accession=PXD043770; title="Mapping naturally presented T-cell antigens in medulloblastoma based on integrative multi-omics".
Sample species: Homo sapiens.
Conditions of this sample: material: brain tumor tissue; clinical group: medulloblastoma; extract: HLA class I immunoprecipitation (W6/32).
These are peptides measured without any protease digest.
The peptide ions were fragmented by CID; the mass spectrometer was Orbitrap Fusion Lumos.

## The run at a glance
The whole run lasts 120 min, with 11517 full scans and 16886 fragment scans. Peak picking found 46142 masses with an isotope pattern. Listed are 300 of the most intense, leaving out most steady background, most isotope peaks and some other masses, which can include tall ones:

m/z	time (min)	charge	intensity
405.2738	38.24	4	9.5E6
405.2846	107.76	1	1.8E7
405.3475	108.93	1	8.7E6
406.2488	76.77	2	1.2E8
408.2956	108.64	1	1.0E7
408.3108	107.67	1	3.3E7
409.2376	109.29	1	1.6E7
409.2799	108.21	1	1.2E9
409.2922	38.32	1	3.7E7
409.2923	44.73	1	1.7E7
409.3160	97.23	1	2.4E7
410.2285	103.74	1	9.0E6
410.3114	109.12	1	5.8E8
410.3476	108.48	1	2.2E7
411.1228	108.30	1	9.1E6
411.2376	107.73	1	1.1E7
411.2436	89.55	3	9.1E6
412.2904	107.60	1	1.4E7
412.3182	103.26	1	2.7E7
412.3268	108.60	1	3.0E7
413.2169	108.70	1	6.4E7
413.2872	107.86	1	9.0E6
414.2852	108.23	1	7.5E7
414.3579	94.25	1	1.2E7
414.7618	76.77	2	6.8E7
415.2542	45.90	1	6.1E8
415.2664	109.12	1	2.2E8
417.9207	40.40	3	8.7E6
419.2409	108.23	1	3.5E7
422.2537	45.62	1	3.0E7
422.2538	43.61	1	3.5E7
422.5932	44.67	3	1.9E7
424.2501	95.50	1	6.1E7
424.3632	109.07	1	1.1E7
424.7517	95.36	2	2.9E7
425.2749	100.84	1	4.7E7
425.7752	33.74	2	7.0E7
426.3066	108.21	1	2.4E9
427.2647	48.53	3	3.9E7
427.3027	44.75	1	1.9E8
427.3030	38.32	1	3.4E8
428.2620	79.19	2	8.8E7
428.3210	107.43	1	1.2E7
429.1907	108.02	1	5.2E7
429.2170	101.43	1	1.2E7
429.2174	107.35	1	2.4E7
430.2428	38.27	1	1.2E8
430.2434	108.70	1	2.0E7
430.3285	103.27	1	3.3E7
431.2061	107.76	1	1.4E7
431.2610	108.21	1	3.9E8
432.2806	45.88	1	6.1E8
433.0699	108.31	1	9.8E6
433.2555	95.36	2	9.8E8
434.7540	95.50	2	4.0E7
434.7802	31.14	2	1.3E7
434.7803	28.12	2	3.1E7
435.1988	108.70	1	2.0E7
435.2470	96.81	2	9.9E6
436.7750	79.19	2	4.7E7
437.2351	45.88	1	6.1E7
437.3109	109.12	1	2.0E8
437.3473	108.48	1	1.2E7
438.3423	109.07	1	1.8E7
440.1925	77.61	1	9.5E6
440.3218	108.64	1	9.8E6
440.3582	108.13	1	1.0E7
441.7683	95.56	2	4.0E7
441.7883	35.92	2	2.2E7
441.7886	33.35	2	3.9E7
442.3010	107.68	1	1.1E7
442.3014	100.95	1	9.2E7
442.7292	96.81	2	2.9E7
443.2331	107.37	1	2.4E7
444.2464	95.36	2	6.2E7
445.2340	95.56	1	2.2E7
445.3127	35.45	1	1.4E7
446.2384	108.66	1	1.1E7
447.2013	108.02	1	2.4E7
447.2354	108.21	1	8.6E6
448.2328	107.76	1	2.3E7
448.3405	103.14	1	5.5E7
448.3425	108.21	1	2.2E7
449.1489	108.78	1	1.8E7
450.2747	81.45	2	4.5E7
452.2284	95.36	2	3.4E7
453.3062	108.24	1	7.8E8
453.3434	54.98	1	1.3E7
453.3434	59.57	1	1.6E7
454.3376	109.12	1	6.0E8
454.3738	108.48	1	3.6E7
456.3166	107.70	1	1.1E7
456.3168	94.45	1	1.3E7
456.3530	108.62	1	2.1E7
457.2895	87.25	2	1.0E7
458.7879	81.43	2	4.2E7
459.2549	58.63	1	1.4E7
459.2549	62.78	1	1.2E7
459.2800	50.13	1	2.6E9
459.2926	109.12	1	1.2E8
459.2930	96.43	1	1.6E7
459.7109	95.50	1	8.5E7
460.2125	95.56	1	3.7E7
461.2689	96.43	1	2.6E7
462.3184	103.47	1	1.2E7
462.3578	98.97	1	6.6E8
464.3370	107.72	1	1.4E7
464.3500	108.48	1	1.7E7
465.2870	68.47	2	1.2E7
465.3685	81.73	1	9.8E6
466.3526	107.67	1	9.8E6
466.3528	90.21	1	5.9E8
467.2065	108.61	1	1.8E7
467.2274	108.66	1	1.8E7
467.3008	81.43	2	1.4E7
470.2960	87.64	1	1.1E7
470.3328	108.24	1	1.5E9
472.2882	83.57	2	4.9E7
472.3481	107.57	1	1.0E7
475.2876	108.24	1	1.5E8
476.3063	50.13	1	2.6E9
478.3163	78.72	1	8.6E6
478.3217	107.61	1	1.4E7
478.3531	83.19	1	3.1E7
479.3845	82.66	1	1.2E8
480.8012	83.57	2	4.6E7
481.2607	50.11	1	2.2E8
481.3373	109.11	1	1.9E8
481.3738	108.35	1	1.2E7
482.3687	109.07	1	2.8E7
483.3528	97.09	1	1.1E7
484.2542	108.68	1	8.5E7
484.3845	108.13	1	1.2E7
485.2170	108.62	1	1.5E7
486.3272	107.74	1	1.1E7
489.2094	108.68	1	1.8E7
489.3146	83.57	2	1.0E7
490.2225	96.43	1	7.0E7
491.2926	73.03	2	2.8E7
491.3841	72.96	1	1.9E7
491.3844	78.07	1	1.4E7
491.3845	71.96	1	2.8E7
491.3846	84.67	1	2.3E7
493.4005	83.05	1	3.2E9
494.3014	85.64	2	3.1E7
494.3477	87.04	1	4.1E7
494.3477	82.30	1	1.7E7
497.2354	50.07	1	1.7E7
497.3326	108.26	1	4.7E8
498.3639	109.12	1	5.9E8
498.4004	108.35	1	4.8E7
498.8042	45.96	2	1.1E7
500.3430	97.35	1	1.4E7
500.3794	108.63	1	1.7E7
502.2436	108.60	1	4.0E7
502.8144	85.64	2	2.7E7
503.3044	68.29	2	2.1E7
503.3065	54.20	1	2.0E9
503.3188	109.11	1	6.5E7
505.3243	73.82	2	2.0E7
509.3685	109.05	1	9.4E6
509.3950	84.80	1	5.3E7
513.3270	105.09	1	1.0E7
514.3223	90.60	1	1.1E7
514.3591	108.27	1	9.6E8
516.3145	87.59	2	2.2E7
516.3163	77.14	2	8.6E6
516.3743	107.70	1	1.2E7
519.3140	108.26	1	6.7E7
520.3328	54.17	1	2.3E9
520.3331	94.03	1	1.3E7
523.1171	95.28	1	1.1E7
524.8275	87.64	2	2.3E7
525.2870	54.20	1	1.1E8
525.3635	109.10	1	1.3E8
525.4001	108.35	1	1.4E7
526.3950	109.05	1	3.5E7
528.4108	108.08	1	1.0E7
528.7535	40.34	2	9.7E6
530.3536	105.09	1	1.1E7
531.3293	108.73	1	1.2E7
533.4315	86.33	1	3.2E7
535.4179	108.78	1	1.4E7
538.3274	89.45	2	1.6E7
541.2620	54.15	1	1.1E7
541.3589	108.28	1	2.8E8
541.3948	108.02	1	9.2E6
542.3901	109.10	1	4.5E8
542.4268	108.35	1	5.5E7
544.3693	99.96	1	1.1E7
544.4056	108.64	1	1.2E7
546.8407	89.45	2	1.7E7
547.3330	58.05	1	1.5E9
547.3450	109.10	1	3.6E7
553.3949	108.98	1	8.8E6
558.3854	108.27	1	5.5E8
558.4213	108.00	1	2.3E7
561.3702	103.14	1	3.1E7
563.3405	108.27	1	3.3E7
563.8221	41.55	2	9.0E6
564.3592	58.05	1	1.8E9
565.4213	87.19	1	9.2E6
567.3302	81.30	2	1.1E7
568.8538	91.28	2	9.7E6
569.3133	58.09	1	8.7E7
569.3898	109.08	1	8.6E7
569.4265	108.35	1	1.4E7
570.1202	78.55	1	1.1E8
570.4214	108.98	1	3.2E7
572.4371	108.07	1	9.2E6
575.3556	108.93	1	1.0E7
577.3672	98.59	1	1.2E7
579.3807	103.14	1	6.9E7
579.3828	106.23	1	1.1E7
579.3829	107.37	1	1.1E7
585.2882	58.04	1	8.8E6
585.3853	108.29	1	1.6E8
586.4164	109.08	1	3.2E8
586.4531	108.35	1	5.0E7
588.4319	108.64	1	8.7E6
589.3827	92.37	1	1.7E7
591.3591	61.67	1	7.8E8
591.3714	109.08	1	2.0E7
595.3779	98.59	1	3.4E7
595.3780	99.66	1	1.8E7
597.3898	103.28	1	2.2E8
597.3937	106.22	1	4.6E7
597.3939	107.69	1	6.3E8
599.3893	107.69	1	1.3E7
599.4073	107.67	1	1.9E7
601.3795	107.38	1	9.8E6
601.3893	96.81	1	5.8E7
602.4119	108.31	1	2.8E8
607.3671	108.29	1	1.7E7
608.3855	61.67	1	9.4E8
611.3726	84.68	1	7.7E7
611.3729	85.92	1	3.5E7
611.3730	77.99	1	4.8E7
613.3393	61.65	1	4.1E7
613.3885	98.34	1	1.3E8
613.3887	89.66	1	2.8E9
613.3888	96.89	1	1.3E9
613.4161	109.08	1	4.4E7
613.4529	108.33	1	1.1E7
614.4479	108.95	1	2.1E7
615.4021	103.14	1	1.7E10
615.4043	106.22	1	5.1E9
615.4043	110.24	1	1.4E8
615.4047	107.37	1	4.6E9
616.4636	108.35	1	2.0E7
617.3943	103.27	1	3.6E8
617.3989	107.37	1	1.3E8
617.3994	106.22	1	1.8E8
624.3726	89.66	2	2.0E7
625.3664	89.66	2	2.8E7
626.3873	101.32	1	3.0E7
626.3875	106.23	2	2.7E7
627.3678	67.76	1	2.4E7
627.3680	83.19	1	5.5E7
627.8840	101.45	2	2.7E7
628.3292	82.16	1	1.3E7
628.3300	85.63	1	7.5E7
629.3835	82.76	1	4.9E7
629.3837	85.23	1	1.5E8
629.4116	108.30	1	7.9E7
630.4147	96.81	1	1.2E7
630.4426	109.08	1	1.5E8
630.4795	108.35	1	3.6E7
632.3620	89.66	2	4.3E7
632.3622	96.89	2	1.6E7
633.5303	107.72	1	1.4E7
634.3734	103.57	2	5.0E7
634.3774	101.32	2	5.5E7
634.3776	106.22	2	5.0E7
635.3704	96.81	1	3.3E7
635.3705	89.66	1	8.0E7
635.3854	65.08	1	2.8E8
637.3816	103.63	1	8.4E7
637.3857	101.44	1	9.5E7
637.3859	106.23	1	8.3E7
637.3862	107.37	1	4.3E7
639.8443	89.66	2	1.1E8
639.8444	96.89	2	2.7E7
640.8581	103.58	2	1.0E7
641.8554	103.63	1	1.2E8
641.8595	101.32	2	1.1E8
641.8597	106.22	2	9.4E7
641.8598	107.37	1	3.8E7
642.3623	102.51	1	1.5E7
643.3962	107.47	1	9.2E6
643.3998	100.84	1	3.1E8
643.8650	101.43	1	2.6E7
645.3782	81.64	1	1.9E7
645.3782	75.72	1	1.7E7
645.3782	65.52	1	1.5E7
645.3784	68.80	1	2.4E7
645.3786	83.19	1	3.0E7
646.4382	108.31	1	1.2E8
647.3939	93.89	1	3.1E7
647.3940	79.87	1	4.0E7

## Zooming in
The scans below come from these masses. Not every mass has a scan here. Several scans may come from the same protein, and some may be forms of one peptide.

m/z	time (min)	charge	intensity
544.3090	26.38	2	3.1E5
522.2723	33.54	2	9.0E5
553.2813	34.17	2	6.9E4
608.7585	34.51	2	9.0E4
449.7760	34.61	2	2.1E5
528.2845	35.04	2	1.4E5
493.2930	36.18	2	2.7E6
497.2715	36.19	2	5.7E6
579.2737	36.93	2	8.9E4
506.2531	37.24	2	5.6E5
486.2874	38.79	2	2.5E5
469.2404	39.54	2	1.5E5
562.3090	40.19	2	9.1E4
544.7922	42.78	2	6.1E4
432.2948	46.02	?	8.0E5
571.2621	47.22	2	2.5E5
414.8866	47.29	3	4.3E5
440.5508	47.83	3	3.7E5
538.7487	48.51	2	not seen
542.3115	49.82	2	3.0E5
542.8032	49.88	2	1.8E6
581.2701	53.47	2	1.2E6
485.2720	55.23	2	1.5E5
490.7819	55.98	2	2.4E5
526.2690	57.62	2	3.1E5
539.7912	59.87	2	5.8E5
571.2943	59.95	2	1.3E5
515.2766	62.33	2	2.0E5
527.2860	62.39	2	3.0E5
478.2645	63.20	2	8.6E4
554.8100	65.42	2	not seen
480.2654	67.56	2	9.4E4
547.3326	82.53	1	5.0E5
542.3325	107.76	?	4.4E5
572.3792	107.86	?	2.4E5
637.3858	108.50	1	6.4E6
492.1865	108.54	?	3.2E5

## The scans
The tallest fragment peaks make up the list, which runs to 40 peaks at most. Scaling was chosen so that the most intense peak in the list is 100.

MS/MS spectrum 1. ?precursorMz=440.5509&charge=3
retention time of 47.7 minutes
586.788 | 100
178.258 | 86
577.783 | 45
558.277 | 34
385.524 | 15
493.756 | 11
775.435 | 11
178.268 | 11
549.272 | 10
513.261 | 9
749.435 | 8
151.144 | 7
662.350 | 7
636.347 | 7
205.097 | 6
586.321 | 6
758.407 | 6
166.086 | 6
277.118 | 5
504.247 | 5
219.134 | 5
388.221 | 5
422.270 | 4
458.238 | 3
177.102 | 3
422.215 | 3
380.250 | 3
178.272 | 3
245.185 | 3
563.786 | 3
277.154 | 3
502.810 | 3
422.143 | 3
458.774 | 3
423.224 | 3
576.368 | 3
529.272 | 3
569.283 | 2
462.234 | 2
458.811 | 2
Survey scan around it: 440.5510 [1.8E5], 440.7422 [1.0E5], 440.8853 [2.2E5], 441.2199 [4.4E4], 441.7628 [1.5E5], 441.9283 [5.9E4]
Rank 1: FGEALVRHDEF (99%)
Fragment annotation: y(10)^2+ (586.788); b(10)^2+ (577.783); y(9)^2+ (558.277); y(8)^2+ (493.756); y(9)-18^2+ (549.272); b(9)^2+ (513.261); b(2) (205.097); y(1) (166.086); y(2)-18 (277.118); y(7)^2+ (458.238); a(2) (177.102)

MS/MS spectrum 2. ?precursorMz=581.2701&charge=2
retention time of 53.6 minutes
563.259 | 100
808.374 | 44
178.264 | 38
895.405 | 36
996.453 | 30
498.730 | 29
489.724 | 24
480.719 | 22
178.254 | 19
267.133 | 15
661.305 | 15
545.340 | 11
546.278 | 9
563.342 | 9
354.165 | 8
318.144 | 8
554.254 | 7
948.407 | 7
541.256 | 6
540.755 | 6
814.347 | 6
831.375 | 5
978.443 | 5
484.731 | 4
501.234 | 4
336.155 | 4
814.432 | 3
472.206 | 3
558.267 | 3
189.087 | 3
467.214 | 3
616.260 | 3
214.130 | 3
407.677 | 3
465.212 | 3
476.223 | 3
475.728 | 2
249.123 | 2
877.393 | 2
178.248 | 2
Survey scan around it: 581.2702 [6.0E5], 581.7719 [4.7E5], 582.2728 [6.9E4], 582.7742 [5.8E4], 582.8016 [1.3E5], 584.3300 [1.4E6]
Rank 1: GRFGQDFSTF (99%)
Fragment annotation: b(7) (808.374); b(8) (895.405); b(9) (996.453); b(9)^2+ (498.730); b(9)-18^2+ (489.724); y(2) (267.133); b(6) (661.305); b(5) (546.278); y(3) (354.165); y(8) (948.407); b(9)-18 (978.443); y(4) (501.234); y(3)-18 (336.155); int. ST (189.087); y(5) (616.260); b(2) (214.130); y(2)-18 (249.123); b(8)-18 (877.393)

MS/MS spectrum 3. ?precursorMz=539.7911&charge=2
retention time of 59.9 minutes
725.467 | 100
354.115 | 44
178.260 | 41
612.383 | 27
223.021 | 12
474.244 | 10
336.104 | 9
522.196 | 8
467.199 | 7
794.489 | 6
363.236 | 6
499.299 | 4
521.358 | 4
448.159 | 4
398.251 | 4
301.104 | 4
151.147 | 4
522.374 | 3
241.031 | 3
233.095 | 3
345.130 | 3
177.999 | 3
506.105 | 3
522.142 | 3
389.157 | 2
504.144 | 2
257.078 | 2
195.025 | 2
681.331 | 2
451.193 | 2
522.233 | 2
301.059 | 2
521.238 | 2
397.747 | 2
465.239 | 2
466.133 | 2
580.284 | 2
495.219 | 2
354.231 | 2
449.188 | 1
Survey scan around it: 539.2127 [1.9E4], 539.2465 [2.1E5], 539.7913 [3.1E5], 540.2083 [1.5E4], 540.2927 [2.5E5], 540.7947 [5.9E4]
Rank 1: IQRTILM[Oxidation]MG (55%); IQRTILMM[Oxidation]G (40%)
Too few site-determining ions to place the modification firmly.
Fragment annotation under the best match: b(6) (725.467); y(3) (354.115); b(5) (612.383); y(8)-18^2+ (474.244); y(3)-18 (336.104); y(4) (467.199); b(6)^2+ (363.236); b(4) (499.299); b(3) (398.251); y(6) (681.331); y(5) (580.284); b(6)-18^2+ (354.231); y(4)-18 (449.188)

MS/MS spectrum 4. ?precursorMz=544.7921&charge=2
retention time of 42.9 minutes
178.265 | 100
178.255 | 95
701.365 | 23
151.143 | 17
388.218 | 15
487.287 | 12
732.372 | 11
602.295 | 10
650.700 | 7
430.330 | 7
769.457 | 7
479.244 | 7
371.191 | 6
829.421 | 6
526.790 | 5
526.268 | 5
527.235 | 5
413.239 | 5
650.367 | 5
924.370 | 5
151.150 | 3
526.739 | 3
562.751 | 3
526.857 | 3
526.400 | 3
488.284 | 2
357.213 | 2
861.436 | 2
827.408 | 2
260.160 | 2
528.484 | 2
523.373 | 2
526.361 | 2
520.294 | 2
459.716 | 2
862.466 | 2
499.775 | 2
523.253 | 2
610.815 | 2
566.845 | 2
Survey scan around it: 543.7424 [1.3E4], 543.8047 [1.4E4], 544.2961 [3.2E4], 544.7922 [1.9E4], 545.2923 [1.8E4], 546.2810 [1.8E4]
Rank 1: VQM[Oxidation]QVVQQL (75%); ILM[Oxidation]NNVQQL (20%)
Another sequence also explains some of the peaks.
Fragment annotation under the best match: b(6) (701.365); y(3) (388.218); y(4) (487.287); b(5) (602.295); y(3)-17 (371.191); b(7) (829.421); y(2) (260.160)

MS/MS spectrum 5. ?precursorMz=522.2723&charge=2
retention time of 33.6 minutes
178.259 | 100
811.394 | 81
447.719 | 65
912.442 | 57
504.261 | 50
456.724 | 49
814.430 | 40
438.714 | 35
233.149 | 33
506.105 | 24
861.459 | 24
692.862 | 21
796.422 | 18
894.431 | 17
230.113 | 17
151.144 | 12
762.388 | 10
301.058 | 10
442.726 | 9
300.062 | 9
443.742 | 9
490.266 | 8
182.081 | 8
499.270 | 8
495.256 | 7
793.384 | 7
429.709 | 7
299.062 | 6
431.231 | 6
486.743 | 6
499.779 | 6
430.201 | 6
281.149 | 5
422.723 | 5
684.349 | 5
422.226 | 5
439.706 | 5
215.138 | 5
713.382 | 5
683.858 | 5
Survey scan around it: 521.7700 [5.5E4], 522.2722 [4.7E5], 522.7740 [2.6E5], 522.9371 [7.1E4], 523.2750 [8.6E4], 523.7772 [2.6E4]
Rank 1: TQTTHELTI (99%)
Fragment annotation: b(7) (811.394); b(8)-18^2+ (447.719); b(8) (912.442); b(8)^2+ (456.724); y(7) (814.430); y(2) (233.149); y(7)-18 (796.422); b(8)-18 (894.431); b(2) (230.113); b(7)-18 (793.384); y(2)-18 (215.138); y(6) (713.382)

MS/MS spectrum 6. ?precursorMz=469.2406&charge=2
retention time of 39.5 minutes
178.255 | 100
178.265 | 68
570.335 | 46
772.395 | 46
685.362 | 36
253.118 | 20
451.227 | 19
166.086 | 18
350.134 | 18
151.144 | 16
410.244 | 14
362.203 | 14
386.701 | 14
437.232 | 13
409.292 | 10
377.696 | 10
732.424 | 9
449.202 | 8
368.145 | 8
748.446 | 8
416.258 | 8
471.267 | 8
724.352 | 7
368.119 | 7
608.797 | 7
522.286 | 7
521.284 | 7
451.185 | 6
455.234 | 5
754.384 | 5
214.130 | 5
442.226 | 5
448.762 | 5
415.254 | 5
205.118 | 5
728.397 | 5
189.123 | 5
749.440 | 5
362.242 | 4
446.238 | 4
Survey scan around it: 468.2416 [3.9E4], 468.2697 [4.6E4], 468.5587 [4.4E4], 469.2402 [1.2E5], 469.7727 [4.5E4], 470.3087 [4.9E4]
Rank 1: GRLGSVDSF (99%)
Fragment annotation: b(6) (570.335); b(8) (772.395); b(7) (685.362); y(2) (253.118); y(1) (166.086); y(3)-18 (350.134); b(8)^2+ (386.701); b(8)-18^2+ (377.696); y(4)-18 (449.202); y(3) (368.145); b(5) (471.267); y(7) (724.352); b(8)-18 (754.384); b(2) (214.130)

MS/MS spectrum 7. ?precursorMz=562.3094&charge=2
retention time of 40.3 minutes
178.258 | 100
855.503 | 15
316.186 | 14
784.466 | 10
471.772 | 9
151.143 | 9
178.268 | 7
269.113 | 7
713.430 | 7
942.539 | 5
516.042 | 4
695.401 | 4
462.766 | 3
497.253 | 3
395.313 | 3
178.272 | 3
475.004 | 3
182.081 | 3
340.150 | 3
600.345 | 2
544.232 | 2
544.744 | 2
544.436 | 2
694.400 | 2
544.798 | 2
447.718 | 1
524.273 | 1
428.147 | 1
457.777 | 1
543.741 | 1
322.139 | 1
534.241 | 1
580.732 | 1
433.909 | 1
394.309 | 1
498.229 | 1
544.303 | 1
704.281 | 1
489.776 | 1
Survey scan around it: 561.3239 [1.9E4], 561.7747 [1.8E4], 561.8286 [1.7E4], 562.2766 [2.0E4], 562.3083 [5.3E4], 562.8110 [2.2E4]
Rank 1: TRTQILAASY (99%)
Fragment annotation: b(8) (855.503); b(7) (784.466); b(9)^2+ (471.772); y(2) (269.113); b(6) (713.430); b(9) (942.539); b(9)-18^2+ (462.766); y(1) (182.081); y(3) (340.150); b(5) (600.345); y(5) (524.273); y(3)-18 (322.139)

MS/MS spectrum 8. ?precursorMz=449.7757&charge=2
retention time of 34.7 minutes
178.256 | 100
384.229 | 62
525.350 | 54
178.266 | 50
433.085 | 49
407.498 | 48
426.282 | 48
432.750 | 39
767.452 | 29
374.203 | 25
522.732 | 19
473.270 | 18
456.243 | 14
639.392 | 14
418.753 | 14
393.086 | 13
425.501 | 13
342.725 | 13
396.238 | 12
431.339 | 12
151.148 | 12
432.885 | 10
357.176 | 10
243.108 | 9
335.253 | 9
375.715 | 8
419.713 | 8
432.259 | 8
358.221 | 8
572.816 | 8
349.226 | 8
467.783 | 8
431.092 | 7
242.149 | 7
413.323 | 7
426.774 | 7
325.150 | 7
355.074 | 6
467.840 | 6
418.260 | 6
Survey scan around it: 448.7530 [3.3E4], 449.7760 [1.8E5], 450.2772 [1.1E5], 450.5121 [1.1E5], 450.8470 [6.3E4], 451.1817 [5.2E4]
Rank 1: RVAVVNQI (98%)
Fragment annotation: b(7)^2+ (384.229); b(5) (525.350); b(4) (426.282); b(7) (767.452); y(3) (374.203); y(4) (473.270); y(4)-17 (456.243); b(6) (639.392); y(3)-17 (357.176); b(7)-17^2+ (375.715); y(2)-18 (242.149)

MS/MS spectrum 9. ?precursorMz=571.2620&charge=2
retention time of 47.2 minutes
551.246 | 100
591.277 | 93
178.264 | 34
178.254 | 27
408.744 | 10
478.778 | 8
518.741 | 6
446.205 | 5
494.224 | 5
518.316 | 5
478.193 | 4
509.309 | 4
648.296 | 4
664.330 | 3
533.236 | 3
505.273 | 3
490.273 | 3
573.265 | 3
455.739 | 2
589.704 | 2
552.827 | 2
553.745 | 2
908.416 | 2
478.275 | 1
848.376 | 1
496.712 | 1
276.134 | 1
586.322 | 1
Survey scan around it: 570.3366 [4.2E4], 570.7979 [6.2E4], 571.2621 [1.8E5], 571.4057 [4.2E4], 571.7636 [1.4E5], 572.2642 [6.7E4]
Rank 1: FQSDIGPYQS (99%)
Fragment annotation: y(5) (551.246); b(5) (591.277); int. GPYQ (446.205); y(4) (494.224); b(4) (478.193); b(6) (648.296); y(6) (664.330); y(5)-18 (533.236); b(5)-18 (573.265); b(8) (908.416); y(8)-18 (848.376); b(2) (276.134)

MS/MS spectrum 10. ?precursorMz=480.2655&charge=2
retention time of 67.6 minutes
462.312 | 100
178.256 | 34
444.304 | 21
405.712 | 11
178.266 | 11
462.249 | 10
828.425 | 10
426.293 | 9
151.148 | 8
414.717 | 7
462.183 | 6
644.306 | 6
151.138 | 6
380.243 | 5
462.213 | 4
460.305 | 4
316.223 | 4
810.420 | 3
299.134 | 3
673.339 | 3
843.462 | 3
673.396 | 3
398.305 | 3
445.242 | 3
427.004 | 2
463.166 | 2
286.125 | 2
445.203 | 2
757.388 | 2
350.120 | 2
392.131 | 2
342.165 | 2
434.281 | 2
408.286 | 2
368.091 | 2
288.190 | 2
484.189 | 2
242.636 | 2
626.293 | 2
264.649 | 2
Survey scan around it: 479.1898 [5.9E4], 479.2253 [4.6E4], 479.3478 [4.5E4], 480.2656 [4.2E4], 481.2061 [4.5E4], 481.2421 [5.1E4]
Rank 1: GQTPLM[Oxidation]LAI (90%)
Fragment annotation: b(8) (828.425); b(6) (644.306); y(3) (316.223); b(8)-18 (810.420); y(6) (673.396); b(7) (757.388); b(6)-18 (626.293)

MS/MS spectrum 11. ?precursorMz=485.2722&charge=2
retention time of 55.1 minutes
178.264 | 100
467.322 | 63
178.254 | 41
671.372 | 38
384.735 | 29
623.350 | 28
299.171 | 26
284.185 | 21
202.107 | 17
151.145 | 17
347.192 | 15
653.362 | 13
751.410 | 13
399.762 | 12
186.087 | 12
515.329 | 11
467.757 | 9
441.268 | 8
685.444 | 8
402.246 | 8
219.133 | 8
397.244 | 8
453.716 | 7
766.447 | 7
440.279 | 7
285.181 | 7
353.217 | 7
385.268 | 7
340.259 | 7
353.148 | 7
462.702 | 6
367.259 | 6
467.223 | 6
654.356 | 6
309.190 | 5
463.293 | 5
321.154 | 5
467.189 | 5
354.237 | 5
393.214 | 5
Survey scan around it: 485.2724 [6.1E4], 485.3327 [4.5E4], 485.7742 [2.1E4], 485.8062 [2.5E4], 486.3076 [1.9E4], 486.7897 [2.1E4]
Rank 1: GQLPNLQTV (99%)
Fragment annotation: y(6) (671.372); b(6) (623.350); b(3) (299.171); y(3) (347.192); y(6)-18 (653.362); b(7) (751.410); b(2) (186.087); y(2) (219.133); y(7)-18 (766.447)

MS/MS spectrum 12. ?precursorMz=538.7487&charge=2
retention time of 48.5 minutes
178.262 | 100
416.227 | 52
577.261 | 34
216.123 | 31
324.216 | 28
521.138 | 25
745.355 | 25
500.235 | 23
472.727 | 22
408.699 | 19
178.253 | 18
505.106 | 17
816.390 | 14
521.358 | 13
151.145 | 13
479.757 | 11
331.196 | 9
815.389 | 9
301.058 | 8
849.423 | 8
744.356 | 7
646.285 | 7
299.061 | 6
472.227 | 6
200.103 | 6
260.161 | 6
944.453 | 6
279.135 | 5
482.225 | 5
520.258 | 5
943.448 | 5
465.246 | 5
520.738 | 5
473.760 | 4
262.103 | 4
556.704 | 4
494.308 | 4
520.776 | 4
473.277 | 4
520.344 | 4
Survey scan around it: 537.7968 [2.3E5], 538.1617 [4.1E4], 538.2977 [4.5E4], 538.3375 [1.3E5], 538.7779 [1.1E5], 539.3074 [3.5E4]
Rank 1: ELEQPFAQD (99%)
Fragment annotation: y(5) (577.261); b(4) (500.235); b(7) (815.389); b(6) (744.356); b(4)-18 (482.225); b(8) (943.448); y(2) (262.103)
Probable second peptide in the scan: QLM[Oxidation]EQVAQL (2+, m/z 538.28): y(2) (260.161); y(3) (331.196); b(5) (646.285); b(6) (745.355); b(7) (816.390); b(8) (944.453)

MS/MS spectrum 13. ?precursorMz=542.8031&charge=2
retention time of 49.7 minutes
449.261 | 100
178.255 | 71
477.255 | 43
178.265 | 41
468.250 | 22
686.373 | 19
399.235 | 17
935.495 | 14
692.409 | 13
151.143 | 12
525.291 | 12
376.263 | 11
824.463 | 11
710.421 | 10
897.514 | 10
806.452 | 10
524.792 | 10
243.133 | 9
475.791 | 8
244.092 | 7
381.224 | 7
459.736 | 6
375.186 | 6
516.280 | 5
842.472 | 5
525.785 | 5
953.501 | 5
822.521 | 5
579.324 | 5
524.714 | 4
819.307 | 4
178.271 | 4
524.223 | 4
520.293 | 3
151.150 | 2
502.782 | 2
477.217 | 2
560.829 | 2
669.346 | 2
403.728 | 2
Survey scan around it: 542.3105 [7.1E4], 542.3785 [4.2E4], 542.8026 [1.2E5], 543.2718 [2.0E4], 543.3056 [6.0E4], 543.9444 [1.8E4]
Rank 1: ELRPTLNEL (99%)
Fragment annotation: b(8)^2+ (477.255); b(8)-18^2+ (468.250); y(6) (686.373); b(3) (399.235); b(8)-18 (935.495); b(6)-18 (692.409); b(7) (824.463); b(6) (710.421); b(7)-18 (806.452); b(2) (243.133); b(3)-18 (381.224); y(3) (375.186); y(7) (842.472); b(8) (953.501); b(5)-18 (579.324); y(6)-17 (669.346); b(7)-18^2+ (403.728)

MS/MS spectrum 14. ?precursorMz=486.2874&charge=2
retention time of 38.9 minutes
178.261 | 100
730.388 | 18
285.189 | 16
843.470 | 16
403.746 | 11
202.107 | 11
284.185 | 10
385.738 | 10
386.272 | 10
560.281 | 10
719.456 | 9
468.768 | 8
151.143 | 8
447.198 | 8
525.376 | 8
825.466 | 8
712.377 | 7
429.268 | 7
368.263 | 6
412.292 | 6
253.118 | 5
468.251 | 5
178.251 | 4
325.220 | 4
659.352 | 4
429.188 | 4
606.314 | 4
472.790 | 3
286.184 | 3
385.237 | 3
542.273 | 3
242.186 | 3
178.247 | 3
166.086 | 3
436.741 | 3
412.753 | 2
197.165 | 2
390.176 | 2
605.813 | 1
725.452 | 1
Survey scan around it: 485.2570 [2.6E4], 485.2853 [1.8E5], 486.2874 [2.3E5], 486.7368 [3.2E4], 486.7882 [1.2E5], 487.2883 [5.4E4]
Rank 1: KIAVIGHSF (99%)
Fragment annotation: y(7) (730.388); y(8) (843.470); b(8)^2+ (403.746); y(5) (560.281); b(7) (719.456); y(4) (447.198); b(5) (525.376); y(8)-18 (825.466); y(7)-18 (712.377); b(4) (412.292); y(2) (253.118); y(6) (659.352); y(4)-18 (429.188); y(5)-18 (542.273); b(2) (242.186); y(1) (166.086); y(3) (390.176)

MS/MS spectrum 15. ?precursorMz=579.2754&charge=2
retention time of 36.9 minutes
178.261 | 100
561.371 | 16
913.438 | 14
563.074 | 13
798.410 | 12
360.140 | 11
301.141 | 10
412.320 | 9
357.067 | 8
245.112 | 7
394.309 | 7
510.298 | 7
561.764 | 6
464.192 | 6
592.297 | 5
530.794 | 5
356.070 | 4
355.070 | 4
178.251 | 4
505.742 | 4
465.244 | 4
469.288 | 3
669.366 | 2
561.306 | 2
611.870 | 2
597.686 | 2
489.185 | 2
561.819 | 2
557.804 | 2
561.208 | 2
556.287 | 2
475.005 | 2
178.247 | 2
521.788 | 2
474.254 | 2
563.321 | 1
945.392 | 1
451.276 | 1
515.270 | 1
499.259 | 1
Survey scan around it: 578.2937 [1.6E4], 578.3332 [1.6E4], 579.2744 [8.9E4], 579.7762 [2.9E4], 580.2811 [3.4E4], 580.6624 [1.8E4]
Rank 1: [Acetyl]-AQRTGLEDPE (99%)
Fragment annotation: b(8) (913.438); b(7) (798.410); y(3) (360.140); y(2) (245.112); b(9)^2+ (505.742); b(6) (669.366); y(4) (489.185); b(5) (556.287); b(4) (499.259)

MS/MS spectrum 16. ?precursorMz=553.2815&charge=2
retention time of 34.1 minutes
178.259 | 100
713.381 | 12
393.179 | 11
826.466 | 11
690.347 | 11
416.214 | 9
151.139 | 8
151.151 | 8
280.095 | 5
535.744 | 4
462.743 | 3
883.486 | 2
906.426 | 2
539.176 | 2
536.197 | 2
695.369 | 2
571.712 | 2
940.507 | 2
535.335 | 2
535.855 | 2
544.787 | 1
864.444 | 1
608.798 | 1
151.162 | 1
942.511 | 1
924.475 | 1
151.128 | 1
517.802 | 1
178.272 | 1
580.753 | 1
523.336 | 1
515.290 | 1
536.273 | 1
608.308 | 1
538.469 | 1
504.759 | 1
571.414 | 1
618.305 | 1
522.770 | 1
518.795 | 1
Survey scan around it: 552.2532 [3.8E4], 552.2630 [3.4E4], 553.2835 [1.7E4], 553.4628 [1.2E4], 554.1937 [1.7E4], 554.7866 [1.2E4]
Rank 1: AKTDPSILGGM[Oxidation] (99%)
Fragment annotation: b(7) (713.381); y(4) (393.179); b(8) (826.466); y(7) (690.347); b(4) (416.214); y(3) (280.095); b(9) (883.486); y(9) (906.426); b(7)-18 (695.369); b(10) (940.507)

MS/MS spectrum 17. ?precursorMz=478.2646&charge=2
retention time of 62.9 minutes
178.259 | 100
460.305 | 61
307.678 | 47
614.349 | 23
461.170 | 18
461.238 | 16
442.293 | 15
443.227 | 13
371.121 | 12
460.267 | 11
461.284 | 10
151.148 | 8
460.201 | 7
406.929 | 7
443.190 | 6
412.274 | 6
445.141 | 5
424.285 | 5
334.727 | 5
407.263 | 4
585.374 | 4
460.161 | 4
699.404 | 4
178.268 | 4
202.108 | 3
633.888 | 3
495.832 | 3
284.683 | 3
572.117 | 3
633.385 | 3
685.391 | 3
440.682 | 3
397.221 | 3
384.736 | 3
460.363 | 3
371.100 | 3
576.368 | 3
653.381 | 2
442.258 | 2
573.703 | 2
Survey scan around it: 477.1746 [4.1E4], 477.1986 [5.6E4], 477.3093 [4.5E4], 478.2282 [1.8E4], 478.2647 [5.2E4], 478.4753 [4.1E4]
Rank 1: unknown

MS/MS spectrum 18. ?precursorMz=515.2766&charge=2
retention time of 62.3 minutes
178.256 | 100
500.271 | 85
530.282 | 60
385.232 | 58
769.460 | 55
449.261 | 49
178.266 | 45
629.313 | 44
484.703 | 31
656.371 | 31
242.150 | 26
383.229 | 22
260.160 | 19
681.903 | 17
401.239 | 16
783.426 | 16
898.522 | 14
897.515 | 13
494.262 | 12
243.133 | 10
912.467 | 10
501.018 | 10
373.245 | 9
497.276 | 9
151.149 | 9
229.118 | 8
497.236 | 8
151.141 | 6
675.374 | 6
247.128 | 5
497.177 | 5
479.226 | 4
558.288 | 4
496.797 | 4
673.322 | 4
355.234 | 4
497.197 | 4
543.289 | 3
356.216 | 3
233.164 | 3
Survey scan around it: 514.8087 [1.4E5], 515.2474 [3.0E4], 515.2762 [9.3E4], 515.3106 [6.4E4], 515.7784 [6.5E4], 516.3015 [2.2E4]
Rank 1: SISIEPGVEV (90%)
Fragment annotation: y(5) (500.271); b(5) (530.282); y(6) (629.313); b(4)-18 (383.229); a(3) (260.160); b(4) (401.239); b(8) (783.426); b(9) (912.467); a(4) (373.245); y(2)-18 (229.118); y(2) (247.128)

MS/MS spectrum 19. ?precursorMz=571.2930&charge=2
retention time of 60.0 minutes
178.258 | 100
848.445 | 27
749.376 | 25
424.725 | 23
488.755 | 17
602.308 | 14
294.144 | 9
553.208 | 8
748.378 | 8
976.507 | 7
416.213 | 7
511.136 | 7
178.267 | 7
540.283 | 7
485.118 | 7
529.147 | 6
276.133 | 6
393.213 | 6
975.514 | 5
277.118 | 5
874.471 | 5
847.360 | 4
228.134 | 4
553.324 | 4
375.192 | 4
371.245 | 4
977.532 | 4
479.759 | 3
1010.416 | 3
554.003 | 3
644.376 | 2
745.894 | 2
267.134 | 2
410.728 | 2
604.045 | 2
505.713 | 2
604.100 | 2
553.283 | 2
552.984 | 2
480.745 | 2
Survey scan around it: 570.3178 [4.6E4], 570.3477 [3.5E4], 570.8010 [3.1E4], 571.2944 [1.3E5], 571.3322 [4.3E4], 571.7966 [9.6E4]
Rank 1: RM[Oxidation]NALFVQF (99%)
Fragment annotation: b(7) (848.445); b(6) (749.376); b(7)^2+ (424.725); b(8)^2+ (488.755); b(5) (602.308); y(2) (294.144); b(8) (976.507); b(7)-17^2+ (416.213); y(4) (540.283); y(2)-18 (276.133); y(3) (393.213); y(2)-17 (277.118); int. VQ (228.134); b(6)^2+ (375.192)

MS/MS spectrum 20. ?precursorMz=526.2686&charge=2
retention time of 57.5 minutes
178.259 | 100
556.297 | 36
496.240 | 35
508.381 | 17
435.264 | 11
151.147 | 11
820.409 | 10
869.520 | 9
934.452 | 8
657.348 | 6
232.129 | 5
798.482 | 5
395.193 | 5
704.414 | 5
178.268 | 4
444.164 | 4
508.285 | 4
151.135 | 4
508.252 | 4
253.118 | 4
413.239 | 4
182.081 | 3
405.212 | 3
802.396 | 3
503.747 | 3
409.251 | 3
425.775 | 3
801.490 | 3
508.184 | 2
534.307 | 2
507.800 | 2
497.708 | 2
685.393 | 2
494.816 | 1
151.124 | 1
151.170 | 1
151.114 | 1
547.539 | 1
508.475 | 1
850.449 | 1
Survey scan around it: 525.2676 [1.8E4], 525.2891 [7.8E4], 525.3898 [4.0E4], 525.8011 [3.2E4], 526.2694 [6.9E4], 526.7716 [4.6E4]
Rank 1: IVDDITYNV (99%)
Fragment annotation: b(5) (556.297); y(4) (496.240); b(7) (820.409); b(8) (934.452); b(6) (657.348); y(2) (232.129); y(3) (395.193); b(7)-18 (802.396)

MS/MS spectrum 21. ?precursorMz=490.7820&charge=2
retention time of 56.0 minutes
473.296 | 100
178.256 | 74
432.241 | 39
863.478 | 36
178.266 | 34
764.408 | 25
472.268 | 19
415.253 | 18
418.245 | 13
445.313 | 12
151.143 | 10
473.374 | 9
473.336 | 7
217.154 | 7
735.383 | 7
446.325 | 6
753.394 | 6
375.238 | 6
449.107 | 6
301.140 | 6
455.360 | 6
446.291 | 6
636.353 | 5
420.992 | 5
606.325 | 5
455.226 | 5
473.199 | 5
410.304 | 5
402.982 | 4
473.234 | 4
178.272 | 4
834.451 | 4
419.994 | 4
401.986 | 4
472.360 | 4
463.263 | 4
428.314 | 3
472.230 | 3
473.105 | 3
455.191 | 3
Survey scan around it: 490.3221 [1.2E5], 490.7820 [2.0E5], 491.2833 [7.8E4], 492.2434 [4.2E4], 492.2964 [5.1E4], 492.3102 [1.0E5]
Rank 1: KVFGGFQVV (99%)
Fragment annotation: b(8)^2+ (432.241); b(8) (863.478); b(7) (764.408); y(2) (217.154); y(7) (753.394); b(3) (375.238); b(6) (636.353); y(6) (606.325)

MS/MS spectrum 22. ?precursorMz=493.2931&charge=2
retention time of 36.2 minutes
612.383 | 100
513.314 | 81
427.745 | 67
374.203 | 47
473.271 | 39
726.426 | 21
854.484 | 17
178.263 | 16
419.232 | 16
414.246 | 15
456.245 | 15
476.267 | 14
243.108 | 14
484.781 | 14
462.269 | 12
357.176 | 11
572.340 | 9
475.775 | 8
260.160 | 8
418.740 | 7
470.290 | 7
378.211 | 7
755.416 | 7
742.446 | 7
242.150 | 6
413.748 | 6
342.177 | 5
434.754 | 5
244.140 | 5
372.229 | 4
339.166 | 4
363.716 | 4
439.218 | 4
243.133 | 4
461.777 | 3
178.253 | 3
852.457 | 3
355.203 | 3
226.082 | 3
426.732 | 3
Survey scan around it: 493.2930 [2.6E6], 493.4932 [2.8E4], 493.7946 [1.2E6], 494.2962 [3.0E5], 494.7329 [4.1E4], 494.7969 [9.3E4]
Against scan 8, the neutral mass is about 87.03 Da heavier. Shared peaks include that scan's y(3) and y(4). Moved by the same mass, divided by the ion's charge: scan 8's b(4) to 513.314 (b(5) here), b(5) to 612.383 (b(6) here), b(6) to 726.426 (b(7) here), b(7) to 854.484 (b(8) here), b(7)^2+ to 427.745 (b(8)^2+ here).
Rank 1: SRVAVVNQI (99%)
Fragment annotation: b(6) (612.383); b(5) (513.314); b(8)^2+ (427.745); y(3) (374.203); y(4) (473.271); b(7) (726.426); b(8) (854.484); b(8)-17^2+ (419.232); b(4) (414.246); y(4)-17 (456.245); int. NQ (243.108); precursor-17^2+ (484.781); y(3)-17 (357.176); y(5) (572.340); y(2) (260.160); b(8)-18^2+ (418.740); y(7) (742.446); y(2)-18 (242.150); int. VNQ (342.177); b(2) (244.140); b(7)^2+ (363.716); y(2)-17 (243.133); b(7)-17^2+ (355.203)

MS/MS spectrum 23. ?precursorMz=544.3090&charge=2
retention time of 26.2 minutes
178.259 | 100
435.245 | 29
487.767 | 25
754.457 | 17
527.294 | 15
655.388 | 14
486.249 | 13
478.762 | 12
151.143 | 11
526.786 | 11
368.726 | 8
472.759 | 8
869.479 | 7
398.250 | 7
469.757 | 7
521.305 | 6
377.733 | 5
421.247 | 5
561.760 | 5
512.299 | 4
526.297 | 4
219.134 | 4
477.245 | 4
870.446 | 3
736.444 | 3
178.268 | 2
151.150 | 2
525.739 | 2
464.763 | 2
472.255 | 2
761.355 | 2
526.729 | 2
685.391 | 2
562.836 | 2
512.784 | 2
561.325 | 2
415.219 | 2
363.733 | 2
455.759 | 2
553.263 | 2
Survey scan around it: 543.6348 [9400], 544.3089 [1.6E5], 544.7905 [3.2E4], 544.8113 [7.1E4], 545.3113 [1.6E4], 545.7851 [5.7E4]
Rank 1: RIQEKVDSI (99%)
Fragment annotation: b(7)^2+ (435.245); b(6) (754.457); b(4) (527.294); b(5) (655.388); b(8)^2+ (478.762); b(6)-18^2+ (368.726); b(7) (869.479); b(3) (398.250); b(8)-18^2+ (469.757); b(6)^2+ (377.733); y(2) (219.134); b(6)-18 (736.444); y(5) (561.325); y(4)-18 (415.219)

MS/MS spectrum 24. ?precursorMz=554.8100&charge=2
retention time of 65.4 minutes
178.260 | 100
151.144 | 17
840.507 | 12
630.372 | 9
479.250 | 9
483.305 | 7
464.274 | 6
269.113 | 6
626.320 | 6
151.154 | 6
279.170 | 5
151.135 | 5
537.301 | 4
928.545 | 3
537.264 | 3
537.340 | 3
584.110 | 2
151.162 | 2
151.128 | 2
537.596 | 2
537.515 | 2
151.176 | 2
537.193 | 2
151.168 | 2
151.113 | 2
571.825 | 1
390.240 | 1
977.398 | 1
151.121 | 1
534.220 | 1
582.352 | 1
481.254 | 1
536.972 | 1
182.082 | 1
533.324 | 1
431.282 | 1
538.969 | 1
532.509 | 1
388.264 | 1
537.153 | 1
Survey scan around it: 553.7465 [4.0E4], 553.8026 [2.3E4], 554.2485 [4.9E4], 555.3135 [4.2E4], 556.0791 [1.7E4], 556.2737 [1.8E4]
Rank 1: GRVGIFPISY (90%)
Fragment annotation: b(8) (840.507); b(6) (630.372); y(4) (479.250); b(5) (483.305); b(9)^2+ (464.274); y(2) (269.113); y(5) (626.320); y(1) (182.082)

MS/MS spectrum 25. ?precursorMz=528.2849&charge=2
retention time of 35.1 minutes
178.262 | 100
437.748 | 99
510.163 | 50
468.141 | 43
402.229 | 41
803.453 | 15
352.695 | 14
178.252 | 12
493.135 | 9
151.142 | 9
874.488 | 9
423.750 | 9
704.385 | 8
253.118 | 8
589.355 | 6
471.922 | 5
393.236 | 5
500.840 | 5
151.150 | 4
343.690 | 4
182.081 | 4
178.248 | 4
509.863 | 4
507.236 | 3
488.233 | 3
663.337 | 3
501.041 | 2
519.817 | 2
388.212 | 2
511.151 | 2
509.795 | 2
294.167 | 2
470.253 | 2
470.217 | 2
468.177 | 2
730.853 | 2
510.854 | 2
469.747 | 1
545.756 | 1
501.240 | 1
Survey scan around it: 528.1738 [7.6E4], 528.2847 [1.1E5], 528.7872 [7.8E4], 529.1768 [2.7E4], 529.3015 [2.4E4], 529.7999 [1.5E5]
Rank 1: HRVPVDVAY (99%)
Fragment annotation: b(8)^2+ (437.748); b(7)^2+ (402.229); b(7) (803.453); b(6)^2+ (352.695); b(8) (874.488); b(6) (704.385); y(2) (253.118); b(5) (589.355); b(3) (393.236); b(6)-18^2+ (343.690); y(1) (182.081); y(6) (663.337); b(2) (294.167)

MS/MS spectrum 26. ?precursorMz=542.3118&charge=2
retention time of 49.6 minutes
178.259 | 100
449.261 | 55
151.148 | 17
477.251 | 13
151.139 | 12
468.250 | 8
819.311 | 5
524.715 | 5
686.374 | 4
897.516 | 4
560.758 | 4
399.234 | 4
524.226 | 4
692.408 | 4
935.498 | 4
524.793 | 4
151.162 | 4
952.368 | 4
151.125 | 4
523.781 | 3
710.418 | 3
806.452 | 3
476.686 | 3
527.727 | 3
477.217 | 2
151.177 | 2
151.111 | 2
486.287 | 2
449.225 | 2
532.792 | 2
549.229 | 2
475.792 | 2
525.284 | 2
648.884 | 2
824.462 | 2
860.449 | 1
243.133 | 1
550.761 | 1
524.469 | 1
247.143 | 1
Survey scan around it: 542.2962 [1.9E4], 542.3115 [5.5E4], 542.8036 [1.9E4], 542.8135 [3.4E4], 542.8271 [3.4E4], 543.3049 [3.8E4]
Relative to scan 13, this peptide measures about 0.98 Da lighter. Recurring here: scan 13's b(2), b(3), b(6), b(7) and b(8)^2+.
Rank 1: ELRPTLNEL-[Amidated] (90%)
Fragment annotation: b(8)^2+ (477.251); b(8)-18^2+ (468.250); b(3) (399.234); b(6)-18 (692.408); b(8)-18 (935.498); b(6) (710.418); b(7)-18 (806.452); b(7) (824.462); b(2) (243.133)

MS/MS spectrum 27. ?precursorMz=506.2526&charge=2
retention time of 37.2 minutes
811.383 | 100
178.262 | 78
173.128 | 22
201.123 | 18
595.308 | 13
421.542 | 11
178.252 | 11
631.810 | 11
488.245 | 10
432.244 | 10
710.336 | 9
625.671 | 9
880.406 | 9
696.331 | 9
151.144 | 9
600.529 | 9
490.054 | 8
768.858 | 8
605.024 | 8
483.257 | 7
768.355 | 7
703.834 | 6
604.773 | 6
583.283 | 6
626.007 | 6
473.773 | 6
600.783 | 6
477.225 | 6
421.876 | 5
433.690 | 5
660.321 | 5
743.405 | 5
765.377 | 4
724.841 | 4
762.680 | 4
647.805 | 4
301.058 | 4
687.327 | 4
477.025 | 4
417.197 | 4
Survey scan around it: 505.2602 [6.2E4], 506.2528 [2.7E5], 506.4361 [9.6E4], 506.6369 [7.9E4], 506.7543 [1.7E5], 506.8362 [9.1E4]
Rank 1: TVTDYGKDL (99%)
Fragment annotation: y(7) (811.383); a(2) (173.128); b(2) (201.123); y(5) (595.308); y(4) (432.244); y(6) (710.336); b(8) (880.406); b(7) (765.377); b(4) (417.197)

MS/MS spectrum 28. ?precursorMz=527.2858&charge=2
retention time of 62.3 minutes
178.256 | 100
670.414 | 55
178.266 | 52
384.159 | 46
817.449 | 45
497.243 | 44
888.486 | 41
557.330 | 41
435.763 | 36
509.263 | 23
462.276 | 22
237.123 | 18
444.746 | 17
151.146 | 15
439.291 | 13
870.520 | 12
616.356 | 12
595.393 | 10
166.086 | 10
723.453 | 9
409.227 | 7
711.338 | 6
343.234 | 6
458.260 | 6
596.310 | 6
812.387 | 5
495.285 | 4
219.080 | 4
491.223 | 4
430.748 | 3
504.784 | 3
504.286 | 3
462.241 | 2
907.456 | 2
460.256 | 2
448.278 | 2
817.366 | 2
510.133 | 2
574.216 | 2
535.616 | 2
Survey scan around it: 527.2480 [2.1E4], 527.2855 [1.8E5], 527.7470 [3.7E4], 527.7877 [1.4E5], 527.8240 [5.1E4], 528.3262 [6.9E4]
Rank 1: KITDVIM[Oxidation]AF (99%)
Fragment annotation: b(6) (670.414); y(3) (384.159); b(7) (817.449); y(4) (497.243); b(8) (888.486); b(5) (557.330); y(2) (237.123); b(8)^2+ (444.746); y(1) (166.086); b(7)^2+ (409.227); y(6) (711.338); b(3) (343.234); b(4) (458.260); y(5) (596.310); y(7) (812.387); precursor-64^2+ (495.285); int. M[Oxidation]A (219.080); y(8)-18 (907.456)
Probable second peptide in the scan: ALFQRPPLI (2+, m/z 527.82): y(4) (439.291); b(4) (460.256); y(5) (595.393); b(5) (616.356); y(6) (723.453); y(7) (870.520)

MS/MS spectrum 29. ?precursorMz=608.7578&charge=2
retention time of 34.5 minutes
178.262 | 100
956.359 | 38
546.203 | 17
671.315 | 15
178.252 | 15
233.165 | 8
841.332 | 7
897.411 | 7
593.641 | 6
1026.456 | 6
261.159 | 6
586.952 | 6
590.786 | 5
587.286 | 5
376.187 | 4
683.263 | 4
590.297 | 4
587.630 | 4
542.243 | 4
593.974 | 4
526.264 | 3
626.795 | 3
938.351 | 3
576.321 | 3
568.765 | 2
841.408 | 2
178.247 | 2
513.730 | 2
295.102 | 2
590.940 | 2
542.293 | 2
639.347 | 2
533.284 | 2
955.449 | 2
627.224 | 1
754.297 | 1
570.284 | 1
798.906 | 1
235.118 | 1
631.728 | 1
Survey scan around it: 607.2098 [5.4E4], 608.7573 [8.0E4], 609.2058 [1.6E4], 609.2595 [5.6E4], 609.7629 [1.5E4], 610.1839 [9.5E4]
Rank 1: LFDSAHPEEGD (99%)
Fragment annotation: y(9) (956.359); y(5) (546.203); b(6) (671.315); a(2) (233.165); y(8) (841.332); b(8) (897.411); b(9) (1026.456); b(2) (261.159); b(3) (376.187); y(6) (683.263); b(10)^2+ (542.243); y(9)-18 (938.351); b(9)^2+ (513.730); y(7) (754.297); int. HP (235.118)

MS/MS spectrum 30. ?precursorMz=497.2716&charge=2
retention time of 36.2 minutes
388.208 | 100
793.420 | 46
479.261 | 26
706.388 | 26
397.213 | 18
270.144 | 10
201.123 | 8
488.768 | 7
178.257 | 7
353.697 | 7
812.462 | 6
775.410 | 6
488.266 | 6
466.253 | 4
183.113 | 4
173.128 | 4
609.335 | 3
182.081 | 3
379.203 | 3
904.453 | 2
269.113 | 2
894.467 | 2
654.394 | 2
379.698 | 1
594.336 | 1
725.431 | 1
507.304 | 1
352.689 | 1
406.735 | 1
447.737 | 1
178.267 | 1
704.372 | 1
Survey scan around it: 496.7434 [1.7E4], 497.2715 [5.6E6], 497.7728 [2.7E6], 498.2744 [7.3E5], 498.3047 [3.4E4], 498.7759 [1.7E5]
Rank 1: VTSPIRASY (99%)
Fragment annotation: y(7)-18^2+ (388.208); y(7) (793.420); y(6) (706.388); y(7)^2+ (397.213); b(3)-18 (270.144); b(2) (201.123); y(6)^2+ (353.697); b(8) (812.462); y(7)-18 (775.410); precursor-18^2+ (488.266); b(2)-18 (183.113); a(2) (173.128); y(5) (609.335); y(1) (182.081); y(2) (269.113); y(8) (894.467); b(6) (654.394); b(7) (725.431); b(8)^2+ (406.735); y(8)^2+ (447.737)

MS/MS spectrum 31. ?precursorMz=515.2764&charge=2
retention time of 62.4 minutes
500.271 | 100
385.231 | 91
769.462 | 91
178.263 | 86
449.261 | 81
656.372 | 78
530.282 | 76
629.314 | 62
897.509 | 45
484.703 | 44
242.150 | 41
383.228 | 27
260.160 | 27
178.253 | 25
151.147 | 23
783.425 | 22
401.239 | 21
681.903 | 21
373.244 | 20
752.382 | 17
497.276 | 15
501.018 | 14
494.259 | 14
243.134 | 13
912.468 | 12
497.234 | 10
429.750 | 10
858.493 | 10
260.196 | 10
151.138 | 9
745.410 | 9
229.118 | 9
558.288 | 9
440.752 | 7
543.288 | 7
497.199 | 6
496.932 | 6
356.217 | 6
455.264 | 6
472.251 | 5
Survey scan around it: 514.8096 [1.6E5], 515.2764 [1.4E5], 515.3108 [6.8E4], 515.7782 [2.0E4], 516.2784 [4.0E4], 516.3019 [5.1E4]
Same precursor as scan 18 and at about the same time. Shared peaks include that scan's b(4), b(5), b(8), b(9), y(5) and y(6).
Rank 1: SISIEPGVEV (90%)
Fragment annotation: y(5) (500.271); b(5) (530.282); y(6) (629.314); b(4)-18 (383.228); a(3) (260.160); b(8) (783.425); b(4) (401.239); a(4) (373.244); b(9) (912.468); y(2)-18 (229.118)

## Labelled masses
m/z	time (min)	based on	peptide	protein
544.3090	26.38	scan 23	RIQEKVDSI	SPTBN1
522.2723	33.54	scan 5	TQTTHELTI	PCBP1
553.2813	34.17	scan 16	AKTDPSILGGM[Oxidation]	ATP5PO
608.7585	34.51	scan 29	LFDSAHPEEGD	SAFB (or a close relative)
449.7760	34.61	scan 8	RVAVVNQI	SPTBN1
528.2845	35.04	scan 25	HRVPVDVAY	PLEC (or a close relative)
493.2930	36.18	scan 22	SRVAVVNQI	SPTBN1
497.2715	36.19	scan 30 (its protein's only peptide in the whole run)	VTSPIRASY	MFAP3 (rests on one peptide)
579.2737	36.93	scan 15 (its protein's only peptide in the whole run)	[Acetyl]-AQRTGLEDPE	MYH10 (rests on one peptide)
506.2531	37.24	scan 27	TVTDYGKDL	APOA2
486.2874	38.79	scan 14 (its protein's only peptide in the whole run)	KIAVIGHSF	PLA2G7 (rests on one peptide)
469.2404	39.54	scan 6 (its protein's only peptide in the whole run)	GRLGSVDSF	TBC1D4 (rests on one peptide)
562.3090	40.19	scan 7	TRTQILAASY	SPTBN1
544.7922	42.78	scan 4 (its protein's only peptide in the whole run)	VQM[Oxidation]QVVQQL (uncertain)	FOXP4 (or a close relative), if the peptide is right (rests on one peptide)
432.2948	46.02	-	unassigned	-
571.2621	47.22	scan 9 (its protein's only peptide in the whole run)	FQSDIGPYQS	SFRP1 (rests on one peptide)
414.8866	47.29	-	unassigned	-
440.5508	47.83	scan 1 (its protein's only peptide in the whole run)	FGEALVRHDEF	CALU (rests on one peptide)
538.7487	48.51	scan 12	ELEQPFAQD	SAFB (or a close relative)
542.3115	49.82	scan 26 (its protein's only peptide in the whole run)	ELRPTLNEL-[Amidated]	COX5A (rests on one peptide)
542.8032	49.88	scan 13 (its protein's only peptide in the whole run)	ELRPTLNEL	COX5A (rests on one peptide)
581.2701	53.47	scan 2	GRFGQDFSTF	TLN1
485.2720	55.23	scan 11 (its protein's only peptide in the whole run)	GQLPNLQTV	SP3 (rests on one peptide)
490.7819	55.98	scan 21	KVFGGFQVV	HES1
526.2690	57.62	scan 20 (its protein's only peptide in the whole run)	IVDDITYNV	FN1 (rests on one peptide)
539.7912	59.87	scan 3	IQRTILM[Oxidation]MG (site uncertain)	EEF2
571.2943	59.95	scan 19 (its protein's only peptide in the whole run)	RM[Oxidation]NALFVQF	TMEM35B (rests on one peptide)
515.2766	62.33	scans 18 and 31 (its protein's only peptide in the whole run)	SISIEPGVEV	RPS20 (rests on one peptide)
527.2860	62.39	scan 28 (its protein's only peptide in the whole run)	KITDVIM[Oxidation]AF	MYH11 (rests on one peptide)
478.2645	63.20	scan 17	unassigned	-
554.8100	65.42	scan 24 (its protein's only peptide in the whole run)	GRVGIFPISY	SORBS2 (rests on one peptide)
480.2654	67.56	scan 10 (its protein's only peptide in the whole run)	GQTPLM[Oxidation]LAI	ANKRD52 (rests on one peptide)
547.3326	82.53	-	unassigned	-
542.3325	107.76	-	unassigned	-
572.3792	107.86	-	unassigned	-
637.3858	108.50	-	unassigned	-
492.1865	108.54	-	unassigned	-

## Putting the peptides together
- Scans 7, 8, 22 and 23: 4 peptides of Spectrin beta chain, non-erythrocytic 1 (SPTBN1, Q01082). These scans cover residues 903-911, 1245-1253 and 1796-1805 of its 2364 residues.
- Scans 12 and 29: 2 peptides of Scaffold attachment factor B1 (SAFB, Q15424). These scans cover residues 236-244 and 260-270 of its 915 residues. Each could also come from a close relative.